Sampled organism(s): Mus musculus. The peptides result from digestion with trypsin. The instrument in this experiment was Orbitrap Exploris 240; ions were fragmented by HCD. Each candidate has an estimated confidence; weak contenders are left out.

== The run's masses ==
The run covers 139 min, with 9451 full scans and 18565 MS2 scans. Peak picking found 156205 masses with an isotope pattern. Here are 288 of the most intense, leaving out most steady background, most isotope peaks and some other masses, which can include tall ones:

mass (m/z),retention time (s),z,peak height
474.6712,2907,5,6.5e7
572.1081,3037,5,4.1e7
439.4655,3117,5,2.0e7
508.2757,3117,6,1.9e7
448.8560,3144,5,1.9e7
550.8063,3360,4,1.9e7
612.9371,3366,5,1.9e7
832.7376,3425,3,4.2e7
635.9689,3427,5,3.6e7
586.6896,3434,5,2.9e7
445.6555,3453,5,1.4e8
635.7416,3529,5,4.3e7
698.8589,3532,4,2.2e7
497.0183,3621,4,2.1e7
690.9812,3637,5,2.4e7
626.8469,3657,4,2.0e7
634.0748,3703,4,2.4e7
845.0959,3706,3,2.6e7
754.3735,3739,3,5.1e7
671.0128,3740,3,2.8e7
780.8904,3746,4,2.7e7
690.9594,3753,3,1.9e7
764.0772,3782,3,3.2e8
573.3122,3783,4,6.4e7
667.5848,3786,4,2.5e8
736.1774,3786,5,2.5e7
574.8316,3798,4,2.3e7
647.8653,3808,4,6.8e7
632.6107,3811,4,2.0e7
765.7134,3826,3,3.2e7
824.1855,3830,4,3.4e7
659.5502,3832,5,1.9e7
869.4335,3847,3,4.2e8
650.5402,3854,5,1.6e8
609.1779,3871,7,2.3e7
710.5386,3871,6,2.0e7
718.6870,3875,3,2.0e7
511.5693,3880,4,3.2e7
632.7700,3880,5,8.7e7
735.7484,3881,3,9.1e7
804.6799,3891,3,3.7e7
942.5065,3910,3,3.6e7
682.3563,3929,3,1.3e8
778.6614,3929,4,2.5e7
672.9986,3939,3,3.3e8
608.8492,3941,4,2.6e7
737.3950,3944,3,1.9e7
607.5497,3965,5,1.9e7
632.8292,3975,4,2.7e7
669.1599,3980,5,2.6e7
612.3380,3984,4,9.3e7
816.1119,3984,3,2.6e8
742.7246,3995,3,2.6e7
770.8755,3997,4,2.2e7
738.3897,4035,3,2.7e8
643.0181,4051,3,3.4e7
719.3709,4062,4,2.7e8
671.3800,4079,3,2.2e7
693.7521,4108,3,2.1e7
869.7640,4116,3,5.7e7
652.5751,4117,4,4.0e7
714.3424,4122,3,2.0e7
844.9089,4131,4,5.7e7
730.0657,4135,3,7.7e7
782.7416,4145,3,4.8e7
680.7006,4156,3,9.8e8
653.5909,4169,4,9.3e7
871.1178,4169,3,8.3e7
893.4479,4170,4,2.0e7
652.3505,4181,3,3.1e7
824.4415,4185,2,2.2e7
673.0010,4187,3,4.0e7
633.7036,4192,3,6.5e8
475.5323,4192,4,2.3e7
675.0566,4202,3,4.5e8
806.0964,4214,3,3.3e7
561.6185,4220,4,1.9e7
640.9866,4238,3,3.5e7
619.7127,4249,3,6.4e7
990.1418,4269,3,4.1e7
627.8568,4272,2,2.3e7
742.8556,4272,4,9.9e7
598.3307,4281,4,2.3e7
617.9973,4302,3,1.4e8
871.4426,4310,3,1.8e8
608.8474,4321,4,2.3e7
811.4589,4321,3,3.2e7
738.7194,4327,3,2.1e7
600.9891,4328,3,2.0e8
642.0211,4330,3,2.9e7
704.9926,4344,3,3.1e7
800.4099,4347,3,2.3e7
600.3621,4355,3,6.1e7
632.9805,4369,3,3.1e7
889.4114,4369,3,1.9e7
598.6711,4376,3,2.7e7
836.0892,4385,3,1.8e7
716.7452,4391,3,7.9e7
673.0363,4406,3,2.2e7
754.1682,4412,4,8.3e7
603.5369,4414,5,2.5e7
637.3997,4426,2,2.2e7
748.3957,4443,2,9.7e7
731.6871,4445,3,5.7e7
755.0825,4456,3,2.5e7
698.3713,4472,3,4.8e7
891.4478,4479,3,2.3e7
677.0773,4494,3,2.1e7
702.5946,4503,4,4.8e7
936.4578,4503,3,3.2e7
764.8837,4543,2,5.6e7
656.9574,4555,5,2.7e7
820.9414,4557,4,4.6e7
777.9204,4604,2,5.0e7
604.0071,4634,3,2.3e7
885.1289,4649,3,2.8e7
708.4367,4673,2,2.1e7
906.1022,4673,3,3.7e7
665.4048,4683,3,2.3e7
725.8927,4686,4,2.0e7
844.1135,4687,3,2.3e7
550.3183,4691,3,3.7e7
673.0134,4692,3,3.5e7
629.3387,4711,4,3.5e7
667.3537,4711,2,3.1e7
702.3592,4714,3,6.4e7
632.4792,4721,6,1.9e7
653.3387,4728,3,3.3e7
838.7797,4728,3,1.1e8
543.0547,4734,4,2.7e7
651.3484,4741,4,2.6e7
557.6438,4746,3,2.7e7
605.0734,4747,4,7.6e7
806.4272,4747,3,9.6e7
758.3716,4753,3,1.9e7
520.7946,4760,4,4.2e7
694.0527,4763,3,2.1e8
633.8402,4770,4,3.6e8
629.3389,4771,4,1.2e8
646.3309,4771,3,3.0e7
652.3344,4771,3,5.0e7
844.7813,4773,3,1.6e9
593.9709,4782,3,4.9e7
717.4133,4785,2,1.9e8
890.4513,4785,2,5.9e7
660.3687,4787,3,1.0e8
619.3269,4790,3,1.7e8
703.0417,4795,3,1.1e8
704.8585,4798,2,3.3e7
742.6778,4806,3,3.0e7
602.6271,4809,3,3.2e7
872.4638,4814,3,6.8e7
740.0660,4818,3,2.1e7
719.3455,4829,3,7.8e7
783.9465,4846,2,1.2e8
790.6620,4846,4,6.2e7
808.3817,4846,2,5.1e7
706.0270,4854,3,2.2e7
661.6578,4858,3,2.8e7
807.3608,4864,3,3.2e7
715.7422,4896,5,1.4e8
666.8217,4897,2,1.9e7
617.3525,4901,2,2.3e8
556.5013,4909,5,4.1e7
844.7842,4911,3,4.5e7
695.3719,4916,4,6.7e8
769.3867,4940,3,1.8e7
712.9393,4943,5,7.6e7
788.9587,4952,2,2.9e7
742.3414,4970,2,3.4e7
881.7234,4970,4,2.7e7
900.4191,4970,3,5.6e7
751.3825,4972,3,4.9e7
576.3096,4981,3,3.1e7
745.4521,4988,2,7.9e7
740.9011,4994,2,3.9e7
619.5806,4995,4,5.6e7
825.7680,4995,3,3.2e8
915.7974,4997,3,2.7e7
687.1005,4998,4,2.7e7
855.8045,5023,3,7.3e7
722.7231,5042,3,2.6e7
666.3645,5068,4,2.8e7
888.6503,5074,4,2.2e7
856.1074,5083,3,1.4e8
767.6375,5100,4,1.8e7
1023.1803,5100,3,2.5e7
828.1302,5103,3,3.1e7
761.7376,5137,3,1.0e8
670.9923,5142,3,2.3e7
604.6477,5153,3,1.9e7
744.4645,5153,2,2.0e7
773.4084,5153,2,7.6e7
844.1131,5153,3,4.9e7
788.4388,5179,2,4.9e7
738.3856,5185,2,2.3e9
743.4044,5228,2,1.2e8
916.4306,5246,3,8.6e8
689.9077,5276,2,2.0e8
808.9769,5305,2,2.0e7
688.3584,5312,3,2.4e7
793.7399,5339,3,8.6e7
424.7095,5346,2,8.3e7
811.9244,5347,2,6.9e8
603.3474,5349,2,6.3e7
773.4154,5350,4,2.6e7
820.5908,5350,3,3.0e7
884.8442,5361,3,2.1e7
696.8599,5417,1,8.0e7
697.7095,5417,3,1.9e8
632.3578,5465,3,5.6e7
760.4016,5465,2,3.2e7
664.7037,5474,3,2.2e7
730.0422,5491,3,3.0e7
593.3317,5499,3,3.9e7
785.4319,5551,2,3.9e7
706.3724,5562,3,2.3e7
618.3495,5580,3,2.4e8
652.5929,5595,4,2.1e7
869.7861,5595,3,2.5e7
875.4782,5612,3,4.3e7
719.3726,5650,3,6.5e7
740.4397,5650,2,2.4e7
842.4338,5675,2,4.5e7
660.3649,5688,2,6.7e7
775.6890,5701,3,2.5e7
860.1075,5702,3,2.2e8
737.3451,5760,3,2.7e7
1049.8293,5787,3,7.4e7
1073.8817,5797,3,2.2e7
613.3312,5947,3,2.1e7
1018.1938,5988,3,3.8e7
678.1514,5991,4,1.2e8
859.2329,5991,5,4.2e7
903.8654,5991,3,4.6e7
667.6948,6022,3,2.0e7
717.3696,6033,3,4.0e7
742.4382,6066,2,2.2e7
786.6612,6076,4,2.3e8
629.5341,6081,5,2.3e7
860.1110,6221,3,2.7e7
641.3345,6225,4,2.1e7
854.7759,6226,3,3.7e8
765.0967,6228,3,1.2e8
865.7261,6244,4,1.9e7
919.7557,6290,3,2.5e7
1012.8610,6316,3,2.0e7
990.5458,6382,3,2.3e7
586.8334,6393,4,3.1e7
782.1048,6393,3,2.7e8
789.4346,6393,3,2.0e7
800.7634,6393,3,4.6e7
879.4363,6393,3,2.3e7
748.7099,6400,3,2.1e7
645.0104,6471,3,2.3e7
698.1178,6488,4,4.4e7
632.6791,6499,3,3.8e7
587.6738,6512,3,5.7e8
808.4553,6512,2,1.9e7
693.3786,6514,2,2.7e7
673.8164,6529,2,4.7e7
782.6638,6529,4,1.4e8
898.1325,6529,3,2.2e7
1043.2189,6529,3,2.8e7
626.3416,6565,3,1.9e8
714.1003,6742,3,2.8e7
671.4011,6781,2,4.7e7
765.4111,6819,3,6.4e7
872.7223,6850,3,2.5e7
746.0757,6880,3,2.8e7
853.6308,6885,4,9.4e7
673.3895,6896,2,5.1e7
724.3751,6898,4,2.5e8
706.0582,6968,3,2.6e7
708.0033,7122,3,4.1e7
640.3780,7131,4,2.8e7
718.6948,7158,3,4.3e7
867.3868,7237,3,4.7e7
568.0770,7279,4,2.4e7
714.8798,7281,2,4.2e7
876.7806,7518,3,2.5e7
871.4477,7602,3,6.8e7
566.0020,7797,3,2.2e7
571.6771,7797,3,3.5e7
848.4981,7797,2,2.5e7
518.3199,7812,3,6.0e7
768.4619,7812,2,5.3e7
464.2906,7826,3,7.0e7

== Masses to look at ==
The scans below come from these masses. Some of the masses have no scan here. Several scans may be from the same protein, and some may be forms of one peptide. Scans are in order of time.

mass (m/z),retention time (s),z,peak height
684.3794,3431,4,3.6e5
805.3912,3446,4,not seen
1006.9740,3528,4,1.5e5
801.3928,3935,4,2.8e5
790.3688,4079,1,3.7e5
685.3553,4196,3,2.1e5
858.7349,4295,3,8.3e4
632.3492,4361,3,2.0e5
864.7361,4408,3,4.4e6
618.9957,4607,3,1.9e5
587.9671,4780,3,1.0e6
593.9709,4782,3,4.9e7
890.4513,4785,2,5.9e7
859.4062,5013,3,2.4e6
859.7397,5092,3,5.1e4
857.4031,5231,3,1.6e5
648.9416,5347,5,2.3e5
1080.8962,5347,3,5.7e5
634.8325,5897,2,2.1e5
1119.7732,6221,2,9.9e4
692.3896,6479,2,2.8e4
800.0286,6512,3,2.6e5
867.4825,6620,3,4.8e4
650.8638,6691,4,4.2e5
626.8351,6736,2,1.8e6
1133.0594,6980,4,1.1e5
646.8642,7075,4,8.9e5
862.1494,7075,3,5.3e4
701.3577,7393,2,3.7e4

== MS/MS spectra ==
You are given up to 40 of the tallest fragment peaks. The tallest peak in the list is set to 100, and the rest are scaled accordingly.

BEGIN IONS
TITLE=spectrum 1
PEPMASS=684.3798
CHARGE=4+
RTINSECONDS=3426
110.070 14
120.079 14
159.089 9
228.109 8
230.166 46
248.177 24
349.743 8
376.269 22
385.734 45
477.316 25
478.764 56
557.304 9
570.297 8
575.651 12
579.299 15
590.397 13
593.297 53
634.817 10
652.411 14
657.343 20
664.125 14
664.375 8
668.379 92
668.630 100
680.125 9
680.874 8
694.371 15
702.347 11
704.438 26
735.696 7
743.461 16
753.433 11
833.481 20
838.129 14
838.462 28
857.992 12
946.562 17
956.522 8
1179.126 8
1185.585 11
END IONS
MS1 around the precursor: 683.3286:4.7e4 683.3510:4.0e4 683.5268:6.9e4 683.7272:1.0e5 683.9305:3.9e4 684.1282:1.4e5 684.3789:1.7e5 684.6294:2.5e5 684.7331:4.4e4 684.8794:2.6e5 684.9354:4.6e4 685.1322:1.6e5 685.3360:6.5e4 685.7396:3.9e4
Possible sequences:
1) [TMT6plex]-VLRGDADNDM[Oxidation]VK[TMT6plex]IENLTK[TMT6plex] (confidence 0.99)
From: ATP-binding cassette sub-family A member 2 (Abca2, P41234)
Identified fragments:
m/z 230.166: cleaved tag
m/z 376.269: y1+
m/z 385.734: b5++
m/z 477.316: y2+
m/z 478.764: b7++
m/z 590.397: y3+
m/z 593.297: b9++
m/z 652.411: y7++
m/z 668.379: parent-CH4SO++++
m/z 668.630: parent-CH4SO++++ 13C
m/z 680.125: parent-NH3++++
m/z 704.438: y4+
m/z 753.433: b5-NH3+
m/z 833.481: y5+
m/z 946.562: y6+
m/z 956.522: b7+
m/z 1185.585: b9+

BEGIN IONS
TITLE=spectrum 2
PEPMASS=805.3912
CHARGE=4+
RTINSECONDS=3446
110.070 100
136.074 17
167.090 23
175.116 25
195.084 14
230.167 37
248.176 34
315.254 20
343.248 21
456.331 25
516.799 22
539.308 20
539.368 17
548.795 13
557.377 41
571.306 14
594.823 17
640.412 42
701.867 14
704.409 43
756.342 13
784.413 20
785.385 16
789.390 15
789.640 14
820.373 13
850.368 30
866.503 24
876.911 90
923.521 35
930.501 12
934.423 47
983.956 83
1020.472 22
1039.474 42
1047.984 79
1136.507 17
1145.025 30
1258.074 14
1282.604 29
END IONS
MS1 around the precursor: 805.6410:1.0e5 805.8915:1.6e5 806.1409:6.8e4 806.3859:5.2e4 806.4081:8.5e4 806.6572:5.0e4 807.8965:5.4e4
Possible sequences:
1) [TMT6plex]-ILTM[Oxidation]PEGHQVDLQGYRDAVC[Carbamidomethyl]SGQATAR (confidence 0.99)
From: ATP-binding cassette sub-family A member 2 (Abca2, P41234)
Identified fragments:
m/z 110.070: H immonium
m/z 136.074: Y immonium
m/z 167.090: int GH-CO
m/z 175.116: y1+
m/z 195.084: int GH
m/z 230.167: cleaved tag
m/z 315.254: a1+
m/z 343.248: b1+
m/z 456.331: b2+
m/z 539.368: b3-H2O+
m/z 557.377: b3+
m/z 640.412: b4-CH4SO+
m/z 704.409: b4+
m/z 756.342: y14++
m/z 789.390: parent-CH4SO++++
m/z 789.640: parent-CH4SO++++ 13C
m/z 820.373: y15++
m/z 850.368: y8+
m/z 866.503: b6-CH4SO+
m/z 876.911: y16++
m/z 923.521: b7-CH4SO+
m/z 930.501: b6+
m/z 934.423: y17++
m/z 983.956: y18++
m/z 1020.472: y10+
m/z 1039.474: y19-NH3++
m/z 1047.984: y19++
m/z 1136.507: y21-NH3++
m/z 1145.025: y21++
m/z 1258.074: y23++

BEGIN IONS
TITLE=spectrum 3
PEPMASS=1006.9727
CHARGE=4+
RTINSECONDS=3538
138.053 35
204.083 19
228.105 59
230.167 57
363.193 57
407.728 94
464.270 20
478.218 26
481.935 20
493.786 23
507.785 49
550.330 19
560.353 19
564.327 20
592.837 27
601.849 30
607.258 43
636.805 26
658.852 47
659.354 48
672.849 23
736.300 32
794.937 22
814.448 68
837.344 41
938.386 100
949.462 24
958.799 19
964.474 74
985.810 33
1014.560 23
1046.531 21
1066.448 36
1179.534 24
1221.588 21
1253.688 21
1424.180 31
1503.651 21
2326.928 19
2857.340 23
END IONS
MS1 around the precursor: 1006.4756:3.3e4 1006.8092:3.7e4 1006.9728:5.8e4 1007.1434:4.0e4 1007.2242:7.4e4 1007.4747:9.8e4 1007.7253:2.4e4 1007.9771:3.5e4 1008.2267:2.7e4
Possible sequences:
1) [TMT6plex]-RAIEDISLGC[Carbamidomethyl]PASK[TMT6plex]TEAEGGDDDLQTTEEDTSR (confidence 0.90)
From: Sprouty-related, EVH1 domain-containing protein 1 (Spred1, Q924S8)
Identified fragments:
m/z 230.167: cleaved tag
m/z 363.193: y3+
m/z 407.728: b5++
m/z 464.270: b6++
m/z 478.218: y4+
m/z 507.785: b7++
m/z 564.327: b8++
m/z 592.837: b9++
m/z 607.258: y5+
m/z 672.849: b10++
m/z 736.300: y6+
m/z 814.448: b5+
m/z 837.344: y7+
m/z 938.386: y8+
m/z 949.462: b23+++
m/z 1014.560: b7+
m/z 1066.448: y9+
m/z 1179.534: y10+

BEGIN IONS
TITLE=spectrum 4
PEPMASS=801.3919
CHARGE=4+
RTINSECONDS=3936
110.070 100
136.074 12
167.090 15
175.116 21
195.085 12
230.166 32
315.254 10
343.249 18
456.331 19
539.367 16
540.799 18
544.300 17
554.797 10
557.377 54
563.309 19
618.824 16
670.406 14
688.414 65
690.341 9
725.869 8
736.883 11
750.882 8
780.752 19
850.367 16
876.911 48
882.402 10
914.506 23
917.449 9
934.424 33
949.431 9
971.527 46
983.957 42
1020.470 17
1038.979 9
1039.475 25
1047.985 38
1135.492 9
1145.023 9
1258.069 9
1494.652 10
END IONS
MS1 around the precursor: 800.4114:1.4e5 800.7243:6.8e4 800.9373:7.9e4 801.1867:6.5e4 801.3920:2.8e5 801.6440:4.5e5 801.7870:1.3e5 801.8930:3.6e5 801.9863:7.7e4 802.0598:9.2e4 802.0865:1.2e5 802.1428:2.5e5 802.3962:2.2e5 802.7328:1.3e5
Compared with scan 2, the neutral mass is about 16.00 Da lighter. Recurring here: scan 2's y8+, y10+, y16++, y17++, y18++, y19++, y21++ and y23++. Moved by the same mass: scan 2's b4+ to 688.414, b6+ to 914.506.
Possible sequences:
1) [TMT6plex]-ILTMPEGHQVDLQGYRDAVC[Carbamidomethyl]SGQATAR (confidence 0.99)
From: ATP-binding cassette sub-family A member 2 (Abca2, P41234)
Identified fragments:
m/z 110.070: H immonium
m/z 136.074: Y immonium
m/z 167.090: int GH-CO
m/z 175.116: y1+
m/z 195.085: int GH
m/z 230.166: cleaved tag
m/z 315.254: a1+
m/z 343.249: b1+
m/z 456.331: b2+
m/z 539.367: b3-H2O+
m/z 554.797: b8++
m/z 557.377: b3+
m/z 618.824: b9++
m/z 670.406: b4-H2O+
m/z 688.414: b4+
m/z 690.341: y7+
m/z 725.869: b11++
m/z 850.367: y8+
m/z 876.911: y16++
m/z 914.506: b6+
m/z 934.424: y17++
m/z 949.431: y9+
m/z 971.527: b7+
m/z 983.957: y18++
m/z 1020.470: y10+
m/z 1038.979: y19-H2O++
m/z 1039.475: y19-NH3++
m/z 1047.985: y19++
m/z 1135.492: y11+
m/z 1145.023: y21++
m/z 1258.069: y23++
m/z 1494.652: y14-NH3+

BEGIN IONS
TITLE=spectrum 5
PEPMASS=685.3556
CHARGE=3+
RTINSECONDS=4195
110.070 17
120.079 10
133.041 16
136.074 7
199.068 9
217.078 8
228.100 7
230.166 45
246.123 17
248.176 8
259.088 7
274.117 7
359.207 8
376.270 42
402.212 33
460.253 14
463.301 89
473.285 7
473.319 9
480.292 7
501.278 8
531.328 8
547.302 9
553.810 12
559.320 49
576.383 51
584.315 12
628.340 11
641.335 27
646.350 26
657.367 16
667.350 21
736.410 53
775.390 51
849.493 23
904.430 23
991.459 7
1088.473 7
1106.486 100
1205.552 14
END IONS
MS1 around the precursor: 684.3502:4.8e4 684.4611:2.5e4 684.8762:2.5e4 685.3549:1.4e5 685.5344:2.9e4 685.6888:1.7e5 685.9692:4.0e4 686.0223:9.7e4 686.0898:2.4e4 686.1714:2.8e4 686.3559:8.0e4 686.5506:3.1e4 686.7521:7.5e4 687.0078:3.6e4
Possible sequences:
1) [TMT6plex]-ETVSEESN[Deamidated]VLC[Carbamidomethyl]LSK[TMT6plex] (confidence 0.99)
From: Elongation factor 2 (Eef2, P58252)
Identified fragments:
m/z 133.041: C(cam) immonium
m/z 199.068: int SE-H2O
m/z 217.078: int SE
m/z 230.166: cleaved tag
m/z 246.123: int LC[Carbamidomethyl]-CO
m/z 259.088: int EE
m/z 274.117: int LC[Carbamidomethyl]
m/z 359.207: b1+
m/z 376.270: y1+
m/z 460.253: b2+
m/z 463.301: y2+
m/z 531.328: a3+
m/z 559.320: b3+
m/z 576.383: y3+
m/z 628.340: b4-H2O+
m/z 646.350: b4+
m/z 736.410: y4+
m/z 775.390: b5+
m/z 849.493: y5+
m/z 904.430: b6+
m/z 991.459: b7+
m/z 1088.473: b8-H2O+
m/z 1106.486: b8+
m/z 1205.552: b9+

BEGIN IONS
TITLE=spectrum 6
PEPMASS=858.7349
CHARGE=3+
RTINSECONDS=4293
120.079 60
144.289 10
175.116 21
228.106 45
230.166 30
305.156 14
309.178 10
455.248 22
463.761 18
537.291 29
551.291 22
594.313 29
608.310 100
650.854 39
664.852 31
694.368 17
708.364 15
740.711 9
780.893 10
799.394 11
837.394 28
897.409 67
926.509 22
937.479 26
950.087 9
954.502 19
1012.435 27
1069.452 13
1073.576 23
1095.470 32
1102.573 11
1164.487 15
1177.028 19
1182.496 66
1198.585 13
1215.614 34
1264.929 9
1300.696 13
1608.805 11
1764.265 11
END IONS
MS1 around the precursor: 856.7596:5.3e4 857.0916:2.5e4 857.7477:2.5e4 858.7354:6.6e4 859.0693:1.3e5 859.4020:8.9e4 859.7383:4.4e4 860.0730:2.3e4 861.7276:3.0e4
Possible sequences:
1) [TMT6plex]-S[Dehydrated]VREDGVFNISM[Oxidation]DNTC[Carbamidomethyl]SLFR (confidence 0.20)
2) [TMT6plex]-SVRED[Dehydrated]GVFNISM[Oxidation]DNTC[Carbamidomethyl]SLFR (confidence 0.10)
3) [TMT6plex]-SVRE[Dehydrated]DGVFNISM[Oxidation]DNTC[Carbamidomethyl]SLFR (confidence 0.05)
4) none of these (confidence 0.65)
Same sequence; the site is what is uncertain.
From: GMP synthase [glutamine-hydrolyzing] (Gmps, Q3THK7), if the peptide is right
Identified fragments, taking the likeliest candidate:
m/z 120.079: F immonium
m/z 175.116: y1+
m/z 230.166: cleaved tag
m/z 305.156: y2-NH3+
m/z 551.291: b8++
m/z 608.310: b9++
m/z 664.852: b10++
m/z 708.364: b11++
m/z 897.409: y7+
m/z 926.509: a7+
m/z 937.479: b7-NH3+
m/z 954.502: b7+
m/z 1012.435: y8+
m/z 1095.470: y9-CH4SO+
m/z 1182.496: y10-CH4SO+
m/z 1198.585: b9-NH3+
m/z 1215.614: b9+

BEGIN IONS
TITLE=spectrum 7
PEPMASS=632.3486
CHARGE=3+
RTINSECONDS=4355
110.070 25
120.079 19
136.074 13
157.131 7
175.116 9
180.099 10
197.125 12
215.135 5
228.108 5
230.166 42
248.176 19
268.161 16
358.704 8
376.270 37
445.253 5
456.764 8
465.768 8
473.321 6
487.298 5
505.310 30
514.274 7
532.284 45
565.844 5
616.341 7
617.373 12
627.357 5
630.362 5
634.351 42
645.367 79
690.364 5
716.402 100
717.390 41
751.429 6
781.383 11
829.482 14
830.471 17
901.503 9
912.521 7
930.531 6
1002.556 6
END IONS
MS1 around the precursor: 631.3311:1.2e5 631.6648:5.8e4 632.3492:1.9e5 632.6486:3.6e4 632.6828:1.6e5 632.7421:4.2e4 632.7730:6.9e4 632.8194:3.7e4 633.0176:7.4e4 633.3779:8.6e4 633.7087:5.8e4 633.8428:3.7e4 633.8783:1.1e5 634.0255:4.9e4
Possible sequences:
1) [TMT6plex]-GASSIAITALM[Oxidation]EEK[TMT6plex] (confidence 0.99)
From: E3 ubiquitin-protein ligase RBBP6 (Rbbp6, P97868)
Identified fragments:
m/z 197.125: int IT-H2O
m/z 215.135: int IT
m/z 230.166: cleaved tag
m/z 376.270: y1+
m/z 445.253: b3+
m/z 487.298: y2-H2O+
m/z 505.310: y2+
m/z 514.274: b4-H2O+
m/z 532.284: b4+
m/z 616.341: y3-H2O+
m/z 617.373: a5+
m/z 627.357: b5-H2O+
m/z 634.351: y3+
m/z 645.367: b5+
m/z 716.402: b6+
m/z 717.390: y4-CH4SO+
m/z 781.383: y4+
m/z 829.482: b7+
m/z 830.471: y5-CH4SO+
m/z 901.503: y6-CH4SO+
m/z 912.521: b8-H2O+
m/z 930.531: b8+
m/z 1002.556: y7-CH4SO+

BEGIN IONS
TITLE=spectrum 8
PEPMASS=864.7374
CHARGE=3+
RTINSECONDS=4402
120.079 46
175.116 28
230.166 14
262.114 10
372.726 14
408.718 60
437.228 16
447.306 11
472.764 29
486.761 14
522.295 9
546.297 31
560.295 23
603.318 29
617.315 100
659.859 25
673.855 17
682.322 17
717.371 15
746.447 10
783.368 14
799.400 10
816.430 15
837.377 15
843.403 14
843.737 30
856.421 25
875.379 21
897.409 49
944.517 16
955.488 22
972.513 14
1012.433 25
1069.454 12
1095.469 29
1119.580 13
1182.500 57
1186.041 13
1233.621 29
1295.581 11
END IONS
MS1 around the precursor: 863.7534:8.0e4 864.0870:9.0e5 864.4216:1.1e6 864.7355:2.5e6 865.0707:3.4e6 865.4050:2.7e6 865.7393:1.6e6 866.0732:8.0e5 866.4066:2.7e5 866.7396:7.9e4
Possible sequences:
1) [TMT6plex]-SVREDGVFNISM[Oxidation]DNTC[Carbamidomethyl]SLFR (confidence 0.99)
From: GMP synthase [glutamine-hydrolyzing] (Gmps, Q3THK7)
Identified fragments:
m/z 120.079: F immonium
m/z 175.116: y1+
m/z 230.166: cleaved tag
m/z 262.114: int FN
m/z 408.718: b5++
m/z 437.228: b6++
m/z 486.761: b7++
m/z 522.295: y4+
m/z 560.295: b8++
m/z 617.315: b9++
m/z 673.855: b10++
m/z 682.322: y5+
m/z 717.371: b11++
m/z 783.368: y6+
m/z 799.400: b5-NH3+
m/z 816.430: b5+
m/z 843.403: parent-CH4SO+++
m/z 843.737: parent-CH4SO+++ 13C
m/z 856.421: b6-NH3+
m/z 897.409: y7+
m/z 944.517: a7+
m/z 955.488: b7-NH3+
m/z 972.513: b7+
m/z 1012.433: y8+
m/z 1095.469: y9-CH4SO+
m/z 1119.580: b8+
m/z 1182.500: y10-CH4SO+
m/z 1233.621: b9+
m/z 1295.581: y11-CH4SO+

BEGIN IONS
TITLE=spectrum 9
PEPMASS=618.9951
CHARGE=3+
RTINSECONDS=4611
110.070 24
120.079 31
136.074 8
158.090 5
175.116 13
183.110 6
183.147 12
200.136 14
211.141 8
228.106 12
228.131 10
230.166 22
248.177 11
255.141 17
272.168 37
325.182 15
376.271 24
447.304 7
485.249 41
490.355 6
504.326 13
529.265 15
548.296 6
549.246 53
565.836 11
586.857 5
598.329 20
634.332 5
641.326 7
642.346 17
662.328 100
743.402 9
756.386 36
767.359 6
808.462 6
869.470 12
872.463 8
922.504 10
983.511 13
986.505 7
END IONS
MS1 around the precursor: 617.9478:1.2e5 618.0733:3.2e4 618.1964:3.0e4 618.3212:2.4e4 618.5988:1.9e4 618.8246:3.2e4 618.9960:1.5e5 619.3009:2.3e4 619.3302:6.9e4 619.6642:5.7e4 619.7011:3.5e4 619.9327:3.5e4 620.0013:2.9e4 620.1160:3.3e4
Possible sequences:
1) [TMT6plex]-M[Oxidation]GDLPLNINIQEPR (confidence 0.99)
From: Sideroflexin-3 (Sfxn3, Q91V61)
Identified fragments:
m/z 158.090: y1-NH3+
m/z 175.116: y1+
m/z 183.147: int LP-CO
m/z 200.136: int LN-CO
m/z 211.141: int LP
m/z 228.131: int LN
m/z 230.166: cleaved tag
m/z 255.141: y2-NH3+
m/z 272.168: y2+
m/z 325.182: int PLN
m/z 485.249: b3-CH4SO+
m/z 529.265: y4+
m/z 549.246: b3+
m/z 598.329: b4-CH4SO+
m/z 634.332: a4+
m/z 642.346: y5+
m/z 662.328: b4+
m/z 756.386: y6+
m/z 808.462: b6-CH4SO+
m/z 869.470: y7+
m/z 872.463: b6+
m/z 922.504: b7-CH4SO+
m/z 983.511: y8+
m/z 986.505: b7+

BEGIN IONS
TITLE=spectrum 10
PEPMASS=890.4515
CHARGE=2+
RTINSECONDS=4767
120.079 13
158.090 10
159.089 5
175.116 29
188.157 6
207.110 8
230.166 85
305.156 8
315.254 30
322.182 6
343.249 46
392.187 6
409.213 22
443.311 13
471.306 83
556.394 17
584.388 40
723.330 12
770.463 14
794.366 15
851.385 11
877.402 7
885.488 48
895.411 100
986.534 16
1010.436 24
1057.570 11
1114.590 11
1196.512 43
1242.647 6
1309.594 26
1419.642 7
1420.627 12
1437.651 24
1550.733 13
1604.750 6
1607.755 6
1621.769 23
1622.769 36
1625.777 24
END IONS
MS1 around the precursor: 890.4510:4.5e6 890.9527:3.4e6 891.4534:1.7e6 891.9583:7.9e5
Possible sequences:
1) [TMT6plex]-LQIWDTAGQESFR (confidence 0.99)
From: Ras-related protein Rab-2A (Rab2a, P53994) (or a close relative)
Identified fragments:
m/z 120.079: F immonium
m/z 158.090: y1-NH3+
m/z 159.089: W immonium
m/z 175.116: y1+
m/z 230.166: cleaved tag
m/z 305.156: y2-NH3+
m/z 315.254: a1+
m/z 322.182: y2+
m/z 343.249: b1+
m/z 392.187: y3-NH3+
m/z 409.213: y3+
m/z 443.311: a2+
m/z 471.306: b2+
m/z 556.394: a3+
m/z 584.388: b3+
m/z 723.330: y6+
m/z 770.463: b4+
m/z 794.366: y7+
m/z 877.402: y8-H2O+
m/z 885.488: b5+
m/z 895.411: y8+
m/z 986.534: b6+
m/z 1010.436: y9+
m/z 1057.570: b7+
m/z 1114.590: b8+
m/z 1196.512: y10+
m/z 1242.647: b9+
m/z 1309.594: y11+
m/z 1419.642: y12-H2O+
m/z 1420.627: y12-NH3+
m/z 1437.651: y12+

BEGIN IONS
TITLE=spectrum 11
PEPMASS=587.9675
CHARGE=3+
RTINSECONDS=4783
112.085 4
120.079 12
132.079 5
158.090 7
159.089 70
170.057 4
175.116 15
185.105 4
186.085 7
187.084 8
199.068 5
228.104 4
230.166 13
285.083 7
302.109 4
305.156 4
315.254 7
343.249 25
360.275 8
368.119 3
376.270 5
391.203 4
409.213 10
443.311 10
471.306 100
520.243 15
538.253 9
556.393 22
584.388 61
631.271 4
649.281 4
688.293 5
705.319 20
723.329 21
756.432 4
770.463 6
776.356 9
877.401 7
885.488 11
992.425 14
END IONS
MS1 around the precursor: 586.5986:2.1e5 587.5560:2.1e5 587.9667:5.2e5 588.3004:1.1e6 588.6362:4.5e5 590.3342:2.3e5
Possible sequences: no confident match

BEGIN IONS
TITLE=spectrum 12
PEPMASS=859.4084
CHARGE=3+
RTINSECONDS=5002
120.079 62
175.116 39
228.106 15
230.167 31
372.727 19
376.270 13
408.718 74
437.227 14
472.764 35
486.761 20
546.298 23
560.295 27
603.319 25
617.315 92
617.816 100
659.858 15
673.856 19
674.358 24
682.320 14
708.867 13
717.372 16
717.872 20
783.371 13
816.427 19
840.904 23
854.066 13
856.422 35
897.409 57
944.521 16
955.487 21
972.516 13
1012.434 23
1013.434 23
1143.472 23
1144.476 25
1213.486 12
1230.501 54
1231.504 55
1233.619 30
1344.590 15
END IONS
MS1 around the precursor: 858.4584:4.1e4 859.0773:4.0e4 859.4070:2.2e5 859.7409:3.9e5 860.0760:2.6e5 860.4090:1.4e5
Against scan 8, this peptide measures about 15.99 Da lighter. Recurring here: scan 8's b9++, b10++, b11++, y1+, y5+, y6+, y7+ and y8+.
Possible sequences:
1) [TMT6plex]-SVREDGVFNISMDNTC[Carbamidomethyl]SLFR (confidence 0.99)
From: GMP synthase [glutamine-hydrolyzing] (Gmps, Q3THK7)
Identified fragments:
m/z 120.079: F immonium
m/z 175.116: y1+
m/z 230.167: cleaved tag
m/z 408.718: b5++
m/z 437.227: b6++
m/z 486.761: b7++
m/z 560.295: b8++
m/z 617.315: b9++
m/z 617.816: b9++ 13C
m/z 673.856: b10++
m/z 674.358: b10++ 13C
m/z 682.320: y5+
m/z 717.372: b11++
m/z 717.872: b11++ 13C
m/z 783.371: y6+
m/z 816.427: b5+
m/z 856.422: b6-NH3+
m/z 897.409: y7+
m/z 944.521: a7+
m/z 955.487: b7-NH3+
m/z 972.516: b7+
m/z 1012.434: y8+
m/z 1013.434: y8+ 13C
m/z 1143.472: y9+
m/z 1144.476: y9+ 13C
m/z 1213.486: y10-NH3+
m/z 1230.501: y10+
m/z 1231.504: y10+ 13C
m/z 1233.619: b9+

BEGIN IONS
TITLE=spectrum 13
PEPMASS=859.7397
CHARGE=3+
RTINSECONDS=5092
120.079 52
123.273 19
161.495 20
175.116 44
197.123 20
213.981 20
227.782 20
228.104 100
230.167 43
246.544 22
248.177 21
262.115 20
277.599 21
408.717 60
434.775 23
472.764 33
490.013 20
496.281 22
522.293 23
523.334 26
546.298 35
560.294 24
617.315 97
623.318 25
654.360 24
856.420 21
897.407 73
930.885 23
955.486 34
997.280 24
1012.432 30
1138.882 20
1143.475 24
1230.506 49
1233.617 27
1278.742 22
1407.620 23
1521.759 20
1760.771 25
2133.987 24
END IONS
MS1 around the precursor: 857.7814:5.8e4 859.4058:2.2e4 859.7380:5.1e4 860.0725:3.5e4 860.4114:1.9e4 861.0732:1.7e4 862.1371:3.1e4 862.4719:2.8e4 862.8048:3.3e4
Possible sequences:
1) [TMT6plex]-SVREDGVFNISMDNTC[Carbamidomethyl]SLFR as its M+1 isotope (confidence 0.90)
From: GMP synthase [glutamine-hydrolyzing] (Gmps, Q3THK7)
Identified fragments:
m/z 120.079: F immonium
m/z 175.116: y1+
m/z 230.167: cleaved tag
m/z 408.717: b5++
m/z 522.293: y4+
m/z 560.294: b8++
m/z 617.315: b9++
m/z 856.420: b6-NH3+
m/z 897.407: y7+
m/z 955.486: b7-NH3+
m/z 1012.432: y8+
m/z 1143.475: y9+
m/z 1230.506: y10+
m/z 1233.617: b9+
m/z 1760.771: y15+

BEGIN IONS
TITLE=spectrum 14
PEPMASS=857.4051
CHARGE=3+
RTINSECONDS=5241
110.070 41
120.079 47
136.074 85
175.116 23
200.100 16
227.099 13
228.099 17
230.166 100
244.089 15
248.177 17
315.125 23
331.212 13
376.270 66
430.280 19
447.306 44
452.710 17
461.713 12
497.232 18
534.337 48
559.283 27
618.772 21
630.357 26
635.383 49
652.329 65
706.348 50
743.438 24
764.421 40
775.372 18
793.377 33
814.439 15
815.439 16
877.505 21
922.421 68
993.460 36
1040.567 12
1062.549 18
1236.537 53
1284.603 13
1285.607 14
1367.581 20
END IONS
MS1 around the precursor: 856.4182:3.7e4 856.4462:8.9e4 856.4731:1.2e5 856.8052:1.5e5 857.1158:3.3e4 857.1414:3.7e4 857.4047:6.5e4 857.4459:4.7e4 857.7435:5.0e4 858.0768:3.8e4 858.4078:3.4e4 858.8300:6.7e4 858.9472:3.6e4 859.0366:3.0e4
Possible sequences:
1) [TMT6plex]-AEEFSEAQDMYYLETSAK[TMT6plex] (confidence 0.99)
From: Ras-related protein Rab-30 (Rab30, Q923S9)
Identified fragments:
m/z 120.079: F immonium
m/z 136.074: Y immonium
m/z 200.100: int AQ
m/z 230.166: cleaved tag
m/z 244.089: int QD
m/z 315.125: int AQD
m/z 376.270: y1+
m/z 430.280: y2-NH3+
m/z 447.306: y2+
m/z 534.337: y3+
m/z 559.283: b3+
m/z 635.383: y4+
m/z 706.348: b4+
m/z 764.421: y5+
m/z 775.372: b5-H2O+
m/z 793.377: b5+
m/z 877.505: y6+
m/z 922.421: b6+
m/z 993.460: b7+
m/z 1040.567: y7+
m/z 1236.537: b9+
m/z 1285.607: parent++
m/z 1367.581: b10+

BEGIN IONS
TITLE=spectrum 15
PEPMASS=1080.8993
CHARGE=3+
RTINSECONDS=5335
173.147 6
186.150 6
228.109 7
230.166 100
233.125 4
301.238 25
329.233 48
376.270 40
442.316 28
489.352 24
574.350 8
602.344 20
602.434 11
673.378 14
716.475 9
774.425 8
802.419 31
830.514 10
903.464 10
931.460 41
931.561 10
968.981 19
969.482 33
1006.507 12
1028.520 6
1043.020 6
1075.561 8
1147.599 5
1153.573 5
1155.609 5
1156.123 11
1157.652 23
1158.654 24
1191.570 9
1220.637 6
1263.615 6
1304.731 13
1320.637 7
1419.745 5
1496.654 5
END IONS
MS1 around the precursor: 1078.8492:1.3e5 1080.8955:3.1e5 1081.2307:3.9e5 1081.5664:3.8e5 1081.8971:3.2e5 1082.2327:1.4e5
Possible sequences:
1) [TMT6plex]-VIC[Carbamidomethyl]AEEPYIC[Carbamidomethyl]K[TMT6plex]DFPETNNILK[TMT6plex] (confidence 0.99)
From: GMP synthase [glutamine-hydrolyzing] (Gmps, Q3THK7)
Identified fragments:
m/z 230.166: cleaved tag
m/z 301.238: a1+
m/z 329.233: b1+
m/z 376.270: y1+
m/z 442.316: b2+
m/z 489.352: y2+
m/z 574.350: a3+
m/z 602.344: b3+
m/z 602.434: y3+
m/z 673.378: b4+
m/z 716.475: y4+
m/z 774.425: a5+
m/z 802.419: b5+
m/z 830.514: y5+
m/z 903.464: a6+
m/z 931.460: b6+
m/z 931.561: y6+
m/z 968.981: b12++
m/z 969.482: b12++ 13C
m/z 1006.507: int PYIC[Carbamidomethyl]K[TMT6plex]D
m/z 1028.520: b7+
m/z 1155.609: y15++
m/z 1157.652: y8+
m/z 1158.654: y8+ 13C
m/z 1191.570: b8+
m/z 1304.731: y9+
m/z 1419.745: y10+

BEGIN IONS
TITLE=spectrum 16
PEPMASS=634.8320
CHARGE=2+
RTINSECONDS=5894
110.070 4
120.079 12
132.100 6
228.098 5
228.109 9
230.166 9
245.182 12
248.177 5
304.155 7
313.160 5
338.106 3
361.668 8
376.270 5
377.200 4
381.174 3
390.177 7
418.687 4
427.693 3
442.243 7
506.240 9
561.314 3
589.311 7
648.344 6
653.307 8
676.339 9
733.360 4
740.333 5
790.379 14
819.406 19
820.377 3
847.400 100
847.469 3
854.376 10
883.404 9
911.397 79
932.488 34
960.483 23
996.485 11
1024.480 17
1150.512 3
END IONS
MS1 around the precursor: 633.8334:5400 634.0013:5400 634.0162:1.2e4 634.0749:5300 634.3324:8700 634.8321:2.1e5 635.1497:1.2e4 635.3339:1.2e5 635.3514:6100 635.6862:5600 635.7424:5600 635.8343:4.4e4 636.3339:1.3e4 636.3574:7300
Possible sequences:
1) [TMT6plex]-M[Oxidation]EFSGGGLLL (confidence 0.99)
From: ER membrane protein complex subunit 4 (Emc4, Q9CZX9)
Identified fragments:
m/z 120.079: F immonium
m/z 132.100: y1+
m/z 230.166: cleaved tag
m/z 245.182: y2+
m/z 377.200: b1+
m/z 442.243: b2-CH4SO+
m/z 506.240: b2+
m/z 589.311: b3-CH4SO+
m/z 653.307: b3+
m/z 676.339: b4-CH4SO+
m/z 733.360: b5-CH4SO+
m/z 740.333: b4+
m/z 790.379: b6-CH4SO+
m/z 847.400: b7-CH4SO+
m/z 854.376: b6+
m/z 883.404: a7+
m/z 911.397: b7+
m/z 960.483: b8-CH4SO+
m/z 996.485: a8+
m/z 1024.480: b8+

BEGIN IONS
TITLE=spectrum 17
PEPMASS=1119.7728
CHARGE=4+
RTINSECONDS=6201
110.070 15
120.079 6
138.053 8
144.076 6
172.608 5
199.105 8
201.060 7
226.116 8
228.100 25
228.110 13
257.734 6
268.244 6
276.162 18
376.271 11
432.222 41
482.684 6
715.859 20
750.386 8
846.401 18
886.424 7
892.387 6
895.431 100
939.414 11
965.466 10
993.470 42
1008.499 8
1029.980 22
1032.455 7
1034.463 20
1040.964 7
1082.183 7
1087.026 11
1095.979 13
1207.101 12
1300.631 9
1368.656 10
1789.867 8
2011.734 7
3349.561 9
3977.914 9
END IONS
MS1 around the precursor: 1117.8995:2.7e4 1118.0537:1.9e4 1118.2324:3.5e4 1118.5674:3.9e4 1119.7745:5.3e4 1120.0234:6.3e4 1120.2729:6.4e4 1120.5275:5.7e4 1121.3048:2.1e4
Possible sequences:
1) [TMT6plex]-SN[Deamidated]TGGQAFPQC[Carbamidomethyl]VFDHWQILPGDPFDNSSRPSQVVAETR as its M+1 isotope (confidence 0.90)
From: Elongation factor 2 (Eef2, P58252)
Identified fragments:
m/z 110.070: H immonium
m/z 120.079: F immonium
m/z 226.116: int PQ
m/z 276.162: y2+
m/z 432.222: b2+
m/z 715.859: y13++
m/z 846.401: b7+
m/z 886.424: y16-H2O++
m/z 895.431: y16++
m/z 993.470: b8+
m/z 1029.980: y19++
m/z 1095.979: b17++
m/z 1207.101: y22++
m/z 1368.656: y24++
m/z 1789.867: y16+

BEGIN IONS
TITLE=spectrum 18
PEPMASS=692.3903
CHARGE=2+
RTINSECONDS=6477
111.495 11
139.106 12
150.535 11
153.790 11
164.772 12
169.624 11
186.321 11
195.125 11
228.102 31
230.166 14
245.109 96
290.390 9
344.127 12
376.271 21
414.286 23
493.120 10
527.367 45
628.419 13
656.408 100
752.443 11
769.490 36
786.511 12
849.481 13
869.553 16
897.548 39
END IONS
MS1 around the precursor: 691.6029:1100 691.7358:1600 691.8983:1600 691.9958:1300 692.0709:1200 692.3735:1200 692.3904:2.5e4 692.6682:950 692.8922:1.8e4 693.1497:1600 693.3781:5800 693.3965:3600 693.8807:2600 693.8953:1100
Possible sequences:
1) [TMT6plex]-ALLELQLEPE (confidence 0.99)
From: Elongation factor 2 (Eef2, P58252)
Identified fragments:
m/z 230.166: cleaved tag
m/z 245.109: y2+
m/z 414.286: b2+
m/z 527.367: b3+
m/z 656.408: b4+
m/z 769.490: b5+
m/z 869.553: a6+
m/z 897.548: b6+

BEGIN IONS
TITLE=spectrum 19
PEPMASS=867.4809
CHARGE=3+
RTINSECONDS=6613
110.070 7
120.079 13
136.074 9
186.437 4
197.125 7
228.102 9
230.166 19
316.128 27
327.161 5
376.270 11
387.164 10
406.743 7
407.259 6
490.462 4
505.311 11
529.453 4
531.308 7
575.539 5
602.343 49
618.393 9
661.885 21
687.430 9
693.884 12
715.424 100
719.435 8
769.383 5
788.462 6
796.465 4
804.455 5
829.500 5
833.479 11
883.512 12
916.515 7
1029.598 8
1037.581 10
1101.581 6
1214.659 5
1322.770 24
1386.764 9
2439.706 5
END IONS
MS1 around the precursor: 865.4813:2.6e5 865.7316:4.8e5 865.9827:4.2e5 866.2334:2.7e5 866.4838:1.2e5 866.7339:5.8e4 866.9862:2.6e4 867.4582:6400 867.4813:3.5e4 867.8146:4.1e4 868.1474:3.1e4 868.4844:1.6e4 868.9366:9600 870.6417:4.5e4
Possible sequences:
1) [TMT6plex]-IGMAIPAM[Oxidation]AIPPVIM[Oxidation]NTLEK[TMT6plex] (confidence 0.99)
From: Sideroflexin-3 (Sfxn3, Q91V61)
Identified fragments:
m/z 197.125: int PV
m/z 230.166: cleaved tag
m/z 316.128: int PAM[Oxidation]
m/z 376.270: y1+
m/z 387.164: int PAM[Oxidation]A
m/z 407.259: int IPPV
m/z 505.311: y2+
m/z 531.308: b3+
m/z 602.343: b4+
m/z 618.393: y3+
m/z 661.885: y10-CH4SO++
m/z 687.430: a5+
m/z 693.884: y10++
m/z 715.424: b5+
m/z 719.435: y4+
m/z 833.479: y5+
m/z 883.512: b7+
m/z 916.515: y6-CH4SO+
m/z 1029.598: y7-CH4SO+
m/z 1037.581: b9-CH4SO+
m/z 1101.581: b9+
m/z 1214.659: b10+
m/z 1322.770: y10-CH4SO+
m/z 1386.764: y10+

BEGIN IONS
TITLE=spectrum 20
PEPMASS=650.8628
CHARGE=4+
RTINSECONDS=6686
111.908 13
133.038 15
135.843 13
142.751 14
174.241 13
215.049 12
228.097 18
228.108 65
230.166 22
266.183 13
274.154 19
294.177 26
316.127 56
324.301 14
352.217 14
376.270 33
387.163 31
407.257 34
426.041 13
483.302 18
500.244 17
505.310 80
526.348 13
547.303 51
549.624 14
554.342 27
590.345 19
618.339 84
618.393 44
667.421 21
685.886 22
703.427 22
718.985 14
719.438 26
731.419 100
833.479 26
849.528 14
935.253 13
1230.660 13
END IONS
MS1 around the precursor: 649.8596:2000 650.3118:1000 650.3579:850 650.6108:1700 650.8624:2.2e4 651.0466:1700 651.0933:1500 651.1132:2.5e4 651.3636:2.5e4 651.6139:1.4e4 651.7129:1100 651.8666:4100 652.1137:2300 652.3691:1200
The same neutral mass as scan 19, in a different charge state. A modification may sit on another residue here, which would move the fragments between the two sites. Recurring here: scan 19's y1+, y2+, y3+, y4+ and y5+.
Possible sequences:
1) [TMT6plex]-IGM[Oxidation]AIPAM[Oxidation]AIPPVIMNTLEK[TMT6plex] (confidence 0.90)
From: Sideroflexin-3 (Sfxn3, Q91V61)
Identified fragments:
m/z 230.166: cleaved tag
m/z 294.177: int PPV
m/z 316.127: int PAM[Oxidation]
m/z 376.270: y1+
m/z 387.163: int PAM[Oxidation]A
m/z 407.257: int IPPV
m/z 483.302: b3-CH4SO+
m/z 500.244: int PAM[Oxidation]AI
m/z 505.310: y2+
m/z 547.303: b3+
m/z 554.342: b4-CH4SO+
m/z 590.345: a4+
m/z 618.339: b4+
m/z 618.393: y3+
m/z 667.421: b5-CH4SO+
m/z 685.886: y10++
m/z 703.427: a5+
m/z 719.438: y4+
m/z 731.419: b5+
m/z 833.479: y5+
m/z 1230.660: b10+

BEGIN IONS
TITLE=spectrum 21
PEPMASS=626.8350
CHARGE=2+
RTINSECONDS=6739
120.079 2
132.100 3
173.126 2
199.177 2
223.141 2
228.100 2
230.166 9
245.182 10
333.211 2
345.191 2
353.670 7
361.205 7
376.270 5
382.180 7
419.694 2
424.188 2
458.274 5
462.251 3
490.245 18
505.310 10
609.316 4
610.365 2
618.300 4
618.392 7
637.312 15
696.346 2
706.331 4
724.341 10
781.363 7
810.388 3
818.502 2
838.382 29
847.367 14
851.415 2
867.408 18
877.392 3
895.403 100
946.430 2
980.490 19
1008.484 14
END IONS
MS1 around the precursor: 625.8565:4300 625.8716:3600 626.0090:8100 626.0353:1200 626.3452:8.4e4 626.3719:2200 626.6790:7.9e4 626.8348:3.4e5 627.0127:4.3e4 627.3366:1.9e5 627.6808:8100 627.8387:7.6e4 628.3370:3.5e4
Compared with scan 16, the neutral mass is about 15.99 Da lighter. Recurring here: scan 16's y1+ and y2+. Shifted by that mass: that scan's b1+ to 361.205, b2+ to 490.245, b3+ to 637.312, b4+ to 724.341, b6+ to 838.382.
Possible sequences:
1) [TMT6plex]-MEFSGGGLLL (confidence 0.99)
From: ER membrane protein complex subunit 4 (Emc4, Q9CZX9)
Identified fragments:
m/z 120.079: F immonium
m/z 132.100: y1+
m/z 230.166: cleaved tag
m/z 245.182: y2+
m/z 333.211: a1+
m/z 361.205: b1+
m/z 462.251: a2+
m/z 490.245: b2+
m/z 609.316: a3+
m/z 637.312: b3+
m/z 696.346: a4+
m/z 706.331: b4-H2O+
m/z 724.341: b4+
m/z 781.363: b5+
m/z 810.388: a6+
m/z 838.382: b6+
m/z 867.408: a7+
m/z 877.392: b7-H2O+
m/z 895.403: b7+
m/z 980.490: a8+
m/z 1008.484: b8+

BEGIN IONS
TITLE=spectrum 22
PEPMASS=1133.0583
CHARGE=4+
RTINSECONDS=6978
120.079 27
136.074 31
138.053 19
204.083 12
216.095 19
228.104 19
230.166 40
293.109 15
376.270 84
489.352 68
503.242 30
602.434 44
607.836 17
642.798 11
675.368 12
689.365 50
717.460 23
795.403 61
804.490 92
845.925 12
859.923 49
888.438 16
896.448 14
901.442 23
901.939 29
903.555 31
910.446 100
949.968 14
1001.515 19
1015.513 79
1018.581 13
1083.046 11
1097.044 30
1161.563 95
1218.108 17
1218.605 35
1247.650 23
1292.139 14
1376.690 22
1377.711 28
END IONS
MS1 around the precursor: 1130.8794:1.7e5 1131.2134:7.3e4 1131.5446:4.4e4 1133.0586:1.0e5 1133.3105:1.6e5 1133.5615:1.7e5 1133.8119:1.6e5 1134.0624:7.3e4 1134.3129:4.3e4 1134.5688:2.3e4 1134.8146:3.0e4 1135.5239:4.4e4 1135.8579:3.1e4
Possible sequences:
1) [TMT6plex]-FTYSEK[TMT6plex]YPDETPLYEIFSQENLEDNDVSDILK[TMT6plex] (confidence 0.99)
From: RWD domain-containing protein 1 (Rwdd1, Q9CQK7)
Identified fragments:
m/z 120.079: F immonium
m/z 136.074: Y immonium
m/z 216.095: int SQ
m/z 230.166: cleaved tag
m/z 293.109: int YE
m/z 376.270: y1+
m/z 489.352: y2+
m/z 503.242: int PLYE
m/z 602.434: y3+
m/z 607.836: b6++
m/z 689.365: b7++
m/z 717.460: y4+
m/z 795.403: b9++
m/z 804.490: y5+
m/z 859.923: b10++
m/z 901.442: b11-H2O++
m/z 901.939: b11-NH3++
m/z 903.555: y6+
m/z 910.446: b11++
m/z 949.968: b12-H2O++
m/z 1015.513: b13++
m/z 1018.581: y7+
m/z 1097.044: b14++
m/z 1161.563: b15++
m/z 1218.108: b16++
m/z 1218.605: b16++ 13C
m/z 1247.650: y9+
m/z 1376.690: y10+
m/z 1377.711: b7+

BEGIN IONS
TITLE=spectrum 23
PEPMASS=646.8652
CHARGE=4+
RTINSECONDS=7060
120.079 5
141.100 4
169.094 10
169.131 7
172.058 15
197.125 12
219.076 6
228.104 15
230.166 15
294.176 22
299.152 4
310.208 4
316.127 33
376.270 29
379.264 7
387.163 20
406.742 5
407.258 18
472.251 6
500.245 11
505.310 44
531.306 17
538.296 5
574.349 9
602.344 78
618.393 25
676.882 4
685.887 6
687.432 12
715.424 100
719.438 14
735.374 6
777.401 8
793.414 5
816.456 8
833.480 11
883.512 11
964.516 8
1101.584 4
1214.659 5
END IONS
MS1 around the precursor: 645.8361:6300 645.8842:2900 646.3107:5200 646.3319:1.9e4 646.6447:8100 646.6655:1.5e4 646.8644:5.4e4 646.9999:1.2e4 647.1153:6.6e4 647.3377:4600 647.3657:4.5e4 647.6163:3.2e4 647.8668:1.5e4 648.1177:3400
Compared with scan 19, this peptide measures about 15.99 Da lighter. Recurring here: that scan's b7+, b9+, b10+, y1+, y2+, y3+, y4+ and y5+. Moved by the same mass, divided by the ion's charge: scan 19's y10++ to 685.887.
Possible sequences:
1) [TMT6plex]-IGMAIPAM[Oxidation]AIPPVIMNTLEK[TMT6plex] (confidence 0.99)
From: Sideroflexin-3 (Sfxn3, Q91V61)
Identified fragments:
m/z 141.100: int PA-CO
m/z 169.094: int PA
m/z 169.131: int PV-CO
m/z 197.125: int PV
m/z 219.076: int AM[Oxidation]
m/z 230.166: cleaved tag
m/z 294.176: int PPV
m/z 310.208: int PVI
m/z 316.127: int PAM[Oxidation]
m/z 376.270: y1+
m/z 387.163: int PAM[Oxidation]A
m/z 407.258: int IPPV
m/z 500.245: int PAM[Oxidation]AI
m/z 505.310: y2+
m/z 531.306: b3+
m/z 538.296: int PPVIM
m/z 574.349: a4+
m/z 602.344: b4+
m/z 618.393: y3+
m/z 676.882: y10-H2O++
m/z 685.887: y10++
m/z 687.432: a5+
m/z 715.424: b5+
m/z 719.438: y4+
m/z 816.456: y5-NH3+
m/z 833.480: y5+
m/z 883.512: b7+
m/z 964.516: y6+
m/z 1101.584: b9+
m/z 1214.659: b10+

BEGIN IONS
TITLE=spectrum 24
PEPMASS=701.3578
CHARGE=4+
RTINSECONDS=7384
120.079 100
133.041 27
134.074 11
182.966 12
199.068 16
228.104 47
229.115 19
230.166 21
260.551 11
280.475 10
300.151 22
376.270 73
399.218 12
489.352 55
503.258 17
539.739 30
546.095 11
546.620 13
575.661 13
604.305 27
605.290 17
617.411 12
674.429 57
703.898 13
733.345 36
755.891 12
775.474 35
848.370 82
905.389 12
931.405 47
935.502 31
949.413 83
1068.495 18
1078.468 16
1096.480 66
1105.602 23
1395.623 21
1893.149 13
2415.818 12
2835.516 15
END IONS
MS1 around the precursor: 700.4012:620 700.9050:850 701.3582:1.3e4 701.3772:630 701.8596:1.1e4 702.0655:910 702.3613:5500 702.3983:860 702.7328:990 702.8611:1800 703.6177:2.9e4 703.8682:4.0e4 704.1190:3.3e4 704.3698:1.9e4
Possible sequences: no reliable match

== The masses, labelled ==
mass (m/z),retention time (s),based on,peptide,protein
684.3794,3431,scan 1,[TMT6plex]-VLRGDADNDM[Oxidation]VK[TMT6plex]IENLTK[TMT6plex],Abca2
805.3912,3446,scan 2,[TMT6plex]-ILTM[Oxidation]PEGHQVDLQGYRDAVC[Carbamidomethyl]SGQATAR,Abca2
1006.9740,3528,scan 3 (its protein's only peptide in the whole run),[TMT6plex]-RAIEDISLGC[Carbamidomethyl]PASK[TMT6plex]TEAEGGDDDLQTTEEDTSR,Spred1 (rests on one peptide)
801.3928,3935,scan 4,[TMT6plex]-ILTMPEGHQVDLQGYRDAVC[Carbamidomethyl]SGQATAR,Abca2
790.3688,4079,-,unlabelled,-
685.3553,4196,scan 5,[TMT6plex]-ETVSEESN[Deamidated]VLC[Carbamidomethyl]LSK[TMT6plex],Eef2
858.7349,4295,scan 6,[TMT6plex]-S[Dehydrated]VREDGVFNISM[Oxidation]DNTC[Carbamidomethyl]SLFR (only a guess),"Gmps, if the peptide is right"
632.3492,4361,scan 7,[TMT6plex]-GASSIAITALM[Oxidation]EEK[TMT6plex],Rbbp6
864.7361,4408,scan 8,[TMT6plex]-SVREDGVFNISM[Oxidation]DNTC[Carbamidomethyl]SLFR,Gmps
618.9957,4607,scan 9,[TMT6plex]-M[Oxidation]GDLPLNINIQEPR,Sfxn3
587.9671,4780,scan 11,unlabelled,-
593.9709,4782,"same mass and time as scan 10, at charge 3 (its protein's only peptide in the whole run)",[TMT6plex]-LQIWDTAGQESFR,Rab2a (or a close relative) (rests on one peptide)
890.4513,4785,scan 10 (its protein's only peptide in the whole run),[TMT6plex]-LQIWDTAGQESFR,Rab2a (or a close relative) (rests on one peptide)
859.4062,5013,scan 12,[TMT6plex]-SVREDGVFNISMDNTC[Carbamidomethyl]SLFR,Gmps
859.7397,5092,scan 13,[TMT6plex]-SVREDGVFNISMDNTC[Carbamidomethyl]SLFR as its M+1 isotope,Gmps
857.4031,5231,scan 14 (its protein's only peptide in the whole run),[TMT6plex]-AEEFSEAQDMYYLETSAK[TMT6plex],Rab30 (rests on one peptide)
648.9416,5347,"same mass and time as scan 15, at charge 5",[TMT6plex]-VIC[Carbamidomethyl]AEEPYIC[Carbamidomethyl]K[TMT6plex]DFPETNNILK[TMT6plex],Gmps
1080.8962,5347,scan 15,[TMT6plex]-VIC[Carbamidomethyl]AEEPYIC[Carbamidomethyl]K[TMT6plex]DFPETNNILK[TMT6plex],Gmps
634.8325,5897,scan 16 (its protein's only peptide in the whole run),[TMT6plex]-M[Oxidation]EFSGGGLLL,Emc4 (rests on one peptide)
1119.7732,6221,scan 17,[TMT6plex]-SN[Deamidated]TGGQAFPQC[Carbamidomethyl]VFDHWQILPGDPFDNSSRPSQVVAETR as its M+1 isotope,Eef2
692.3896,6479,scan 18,[TMT6plex]-ALLELQLEPE,Eef2
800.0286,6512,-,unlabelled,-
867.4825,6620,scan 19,[TMT6plex]-IGMAIPAM[Oxidation]AIPPVIM[Oxidation]NTLEK[TMT6plex],Sfxn3
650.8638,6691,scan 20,[TMT6plex]-IGM[Oxidation]AIPAM[Oxidation]AIPPVIMNTLEK[TMT6plex],Sfxn3
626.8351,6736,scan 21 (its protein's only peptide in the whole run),[TMT6plex]-MEFSGGGLLL,Emc4 (rests on one peptide)
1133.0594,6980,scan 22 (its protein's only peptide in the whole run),[TMT6plex]-FTYSEK[TMT6plex]YPDETPLYEIFSQENLEDNDVSDILK[TMT6plex],Rwdd1 (rests on one peptide)
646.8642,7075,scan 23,[TMT6plex]-IGMAIPAM[Oxidation]AIPPVIMNTLEK[TMT6plex],Sfxn3
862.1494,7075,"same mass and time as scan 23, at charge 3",[TMT6plex]-IGMAIPAM[Oxidation]AIPPVIMNTLEK[TMT6plex],Sfxn3
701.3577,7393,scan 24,unlabelled,-

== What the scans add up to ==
- Scans 1, 2 and 4: 2 peptides of ATP-binding cassette sub-family A member 2 (Abca2, P41234). These scans cover residues 249-275 and 2041-2058 of its 2434 residues.
- Scans 5, 17 and 18: 3 peptides of Elongation factor 2 (Eef2, P58252). These scans cover residues 163-172, 581-594 and 802-839 of its 858 residues.
- Scans 8, 12, 13 and 15: 2 peptides of GMP synthase [glutamine-hydrolyzing] (Gmps, Q3THK7). These scans cover residues 122-141 and 447-467 of its 693 residues. Scan 6 may belong here too.
- Scans 9, 19, 20 and 23: 2 peptides of Sideroflexin-3 (Sfxn3, Q91V61). These scans cover residues 1-14 and 233-252 of its 321 residues.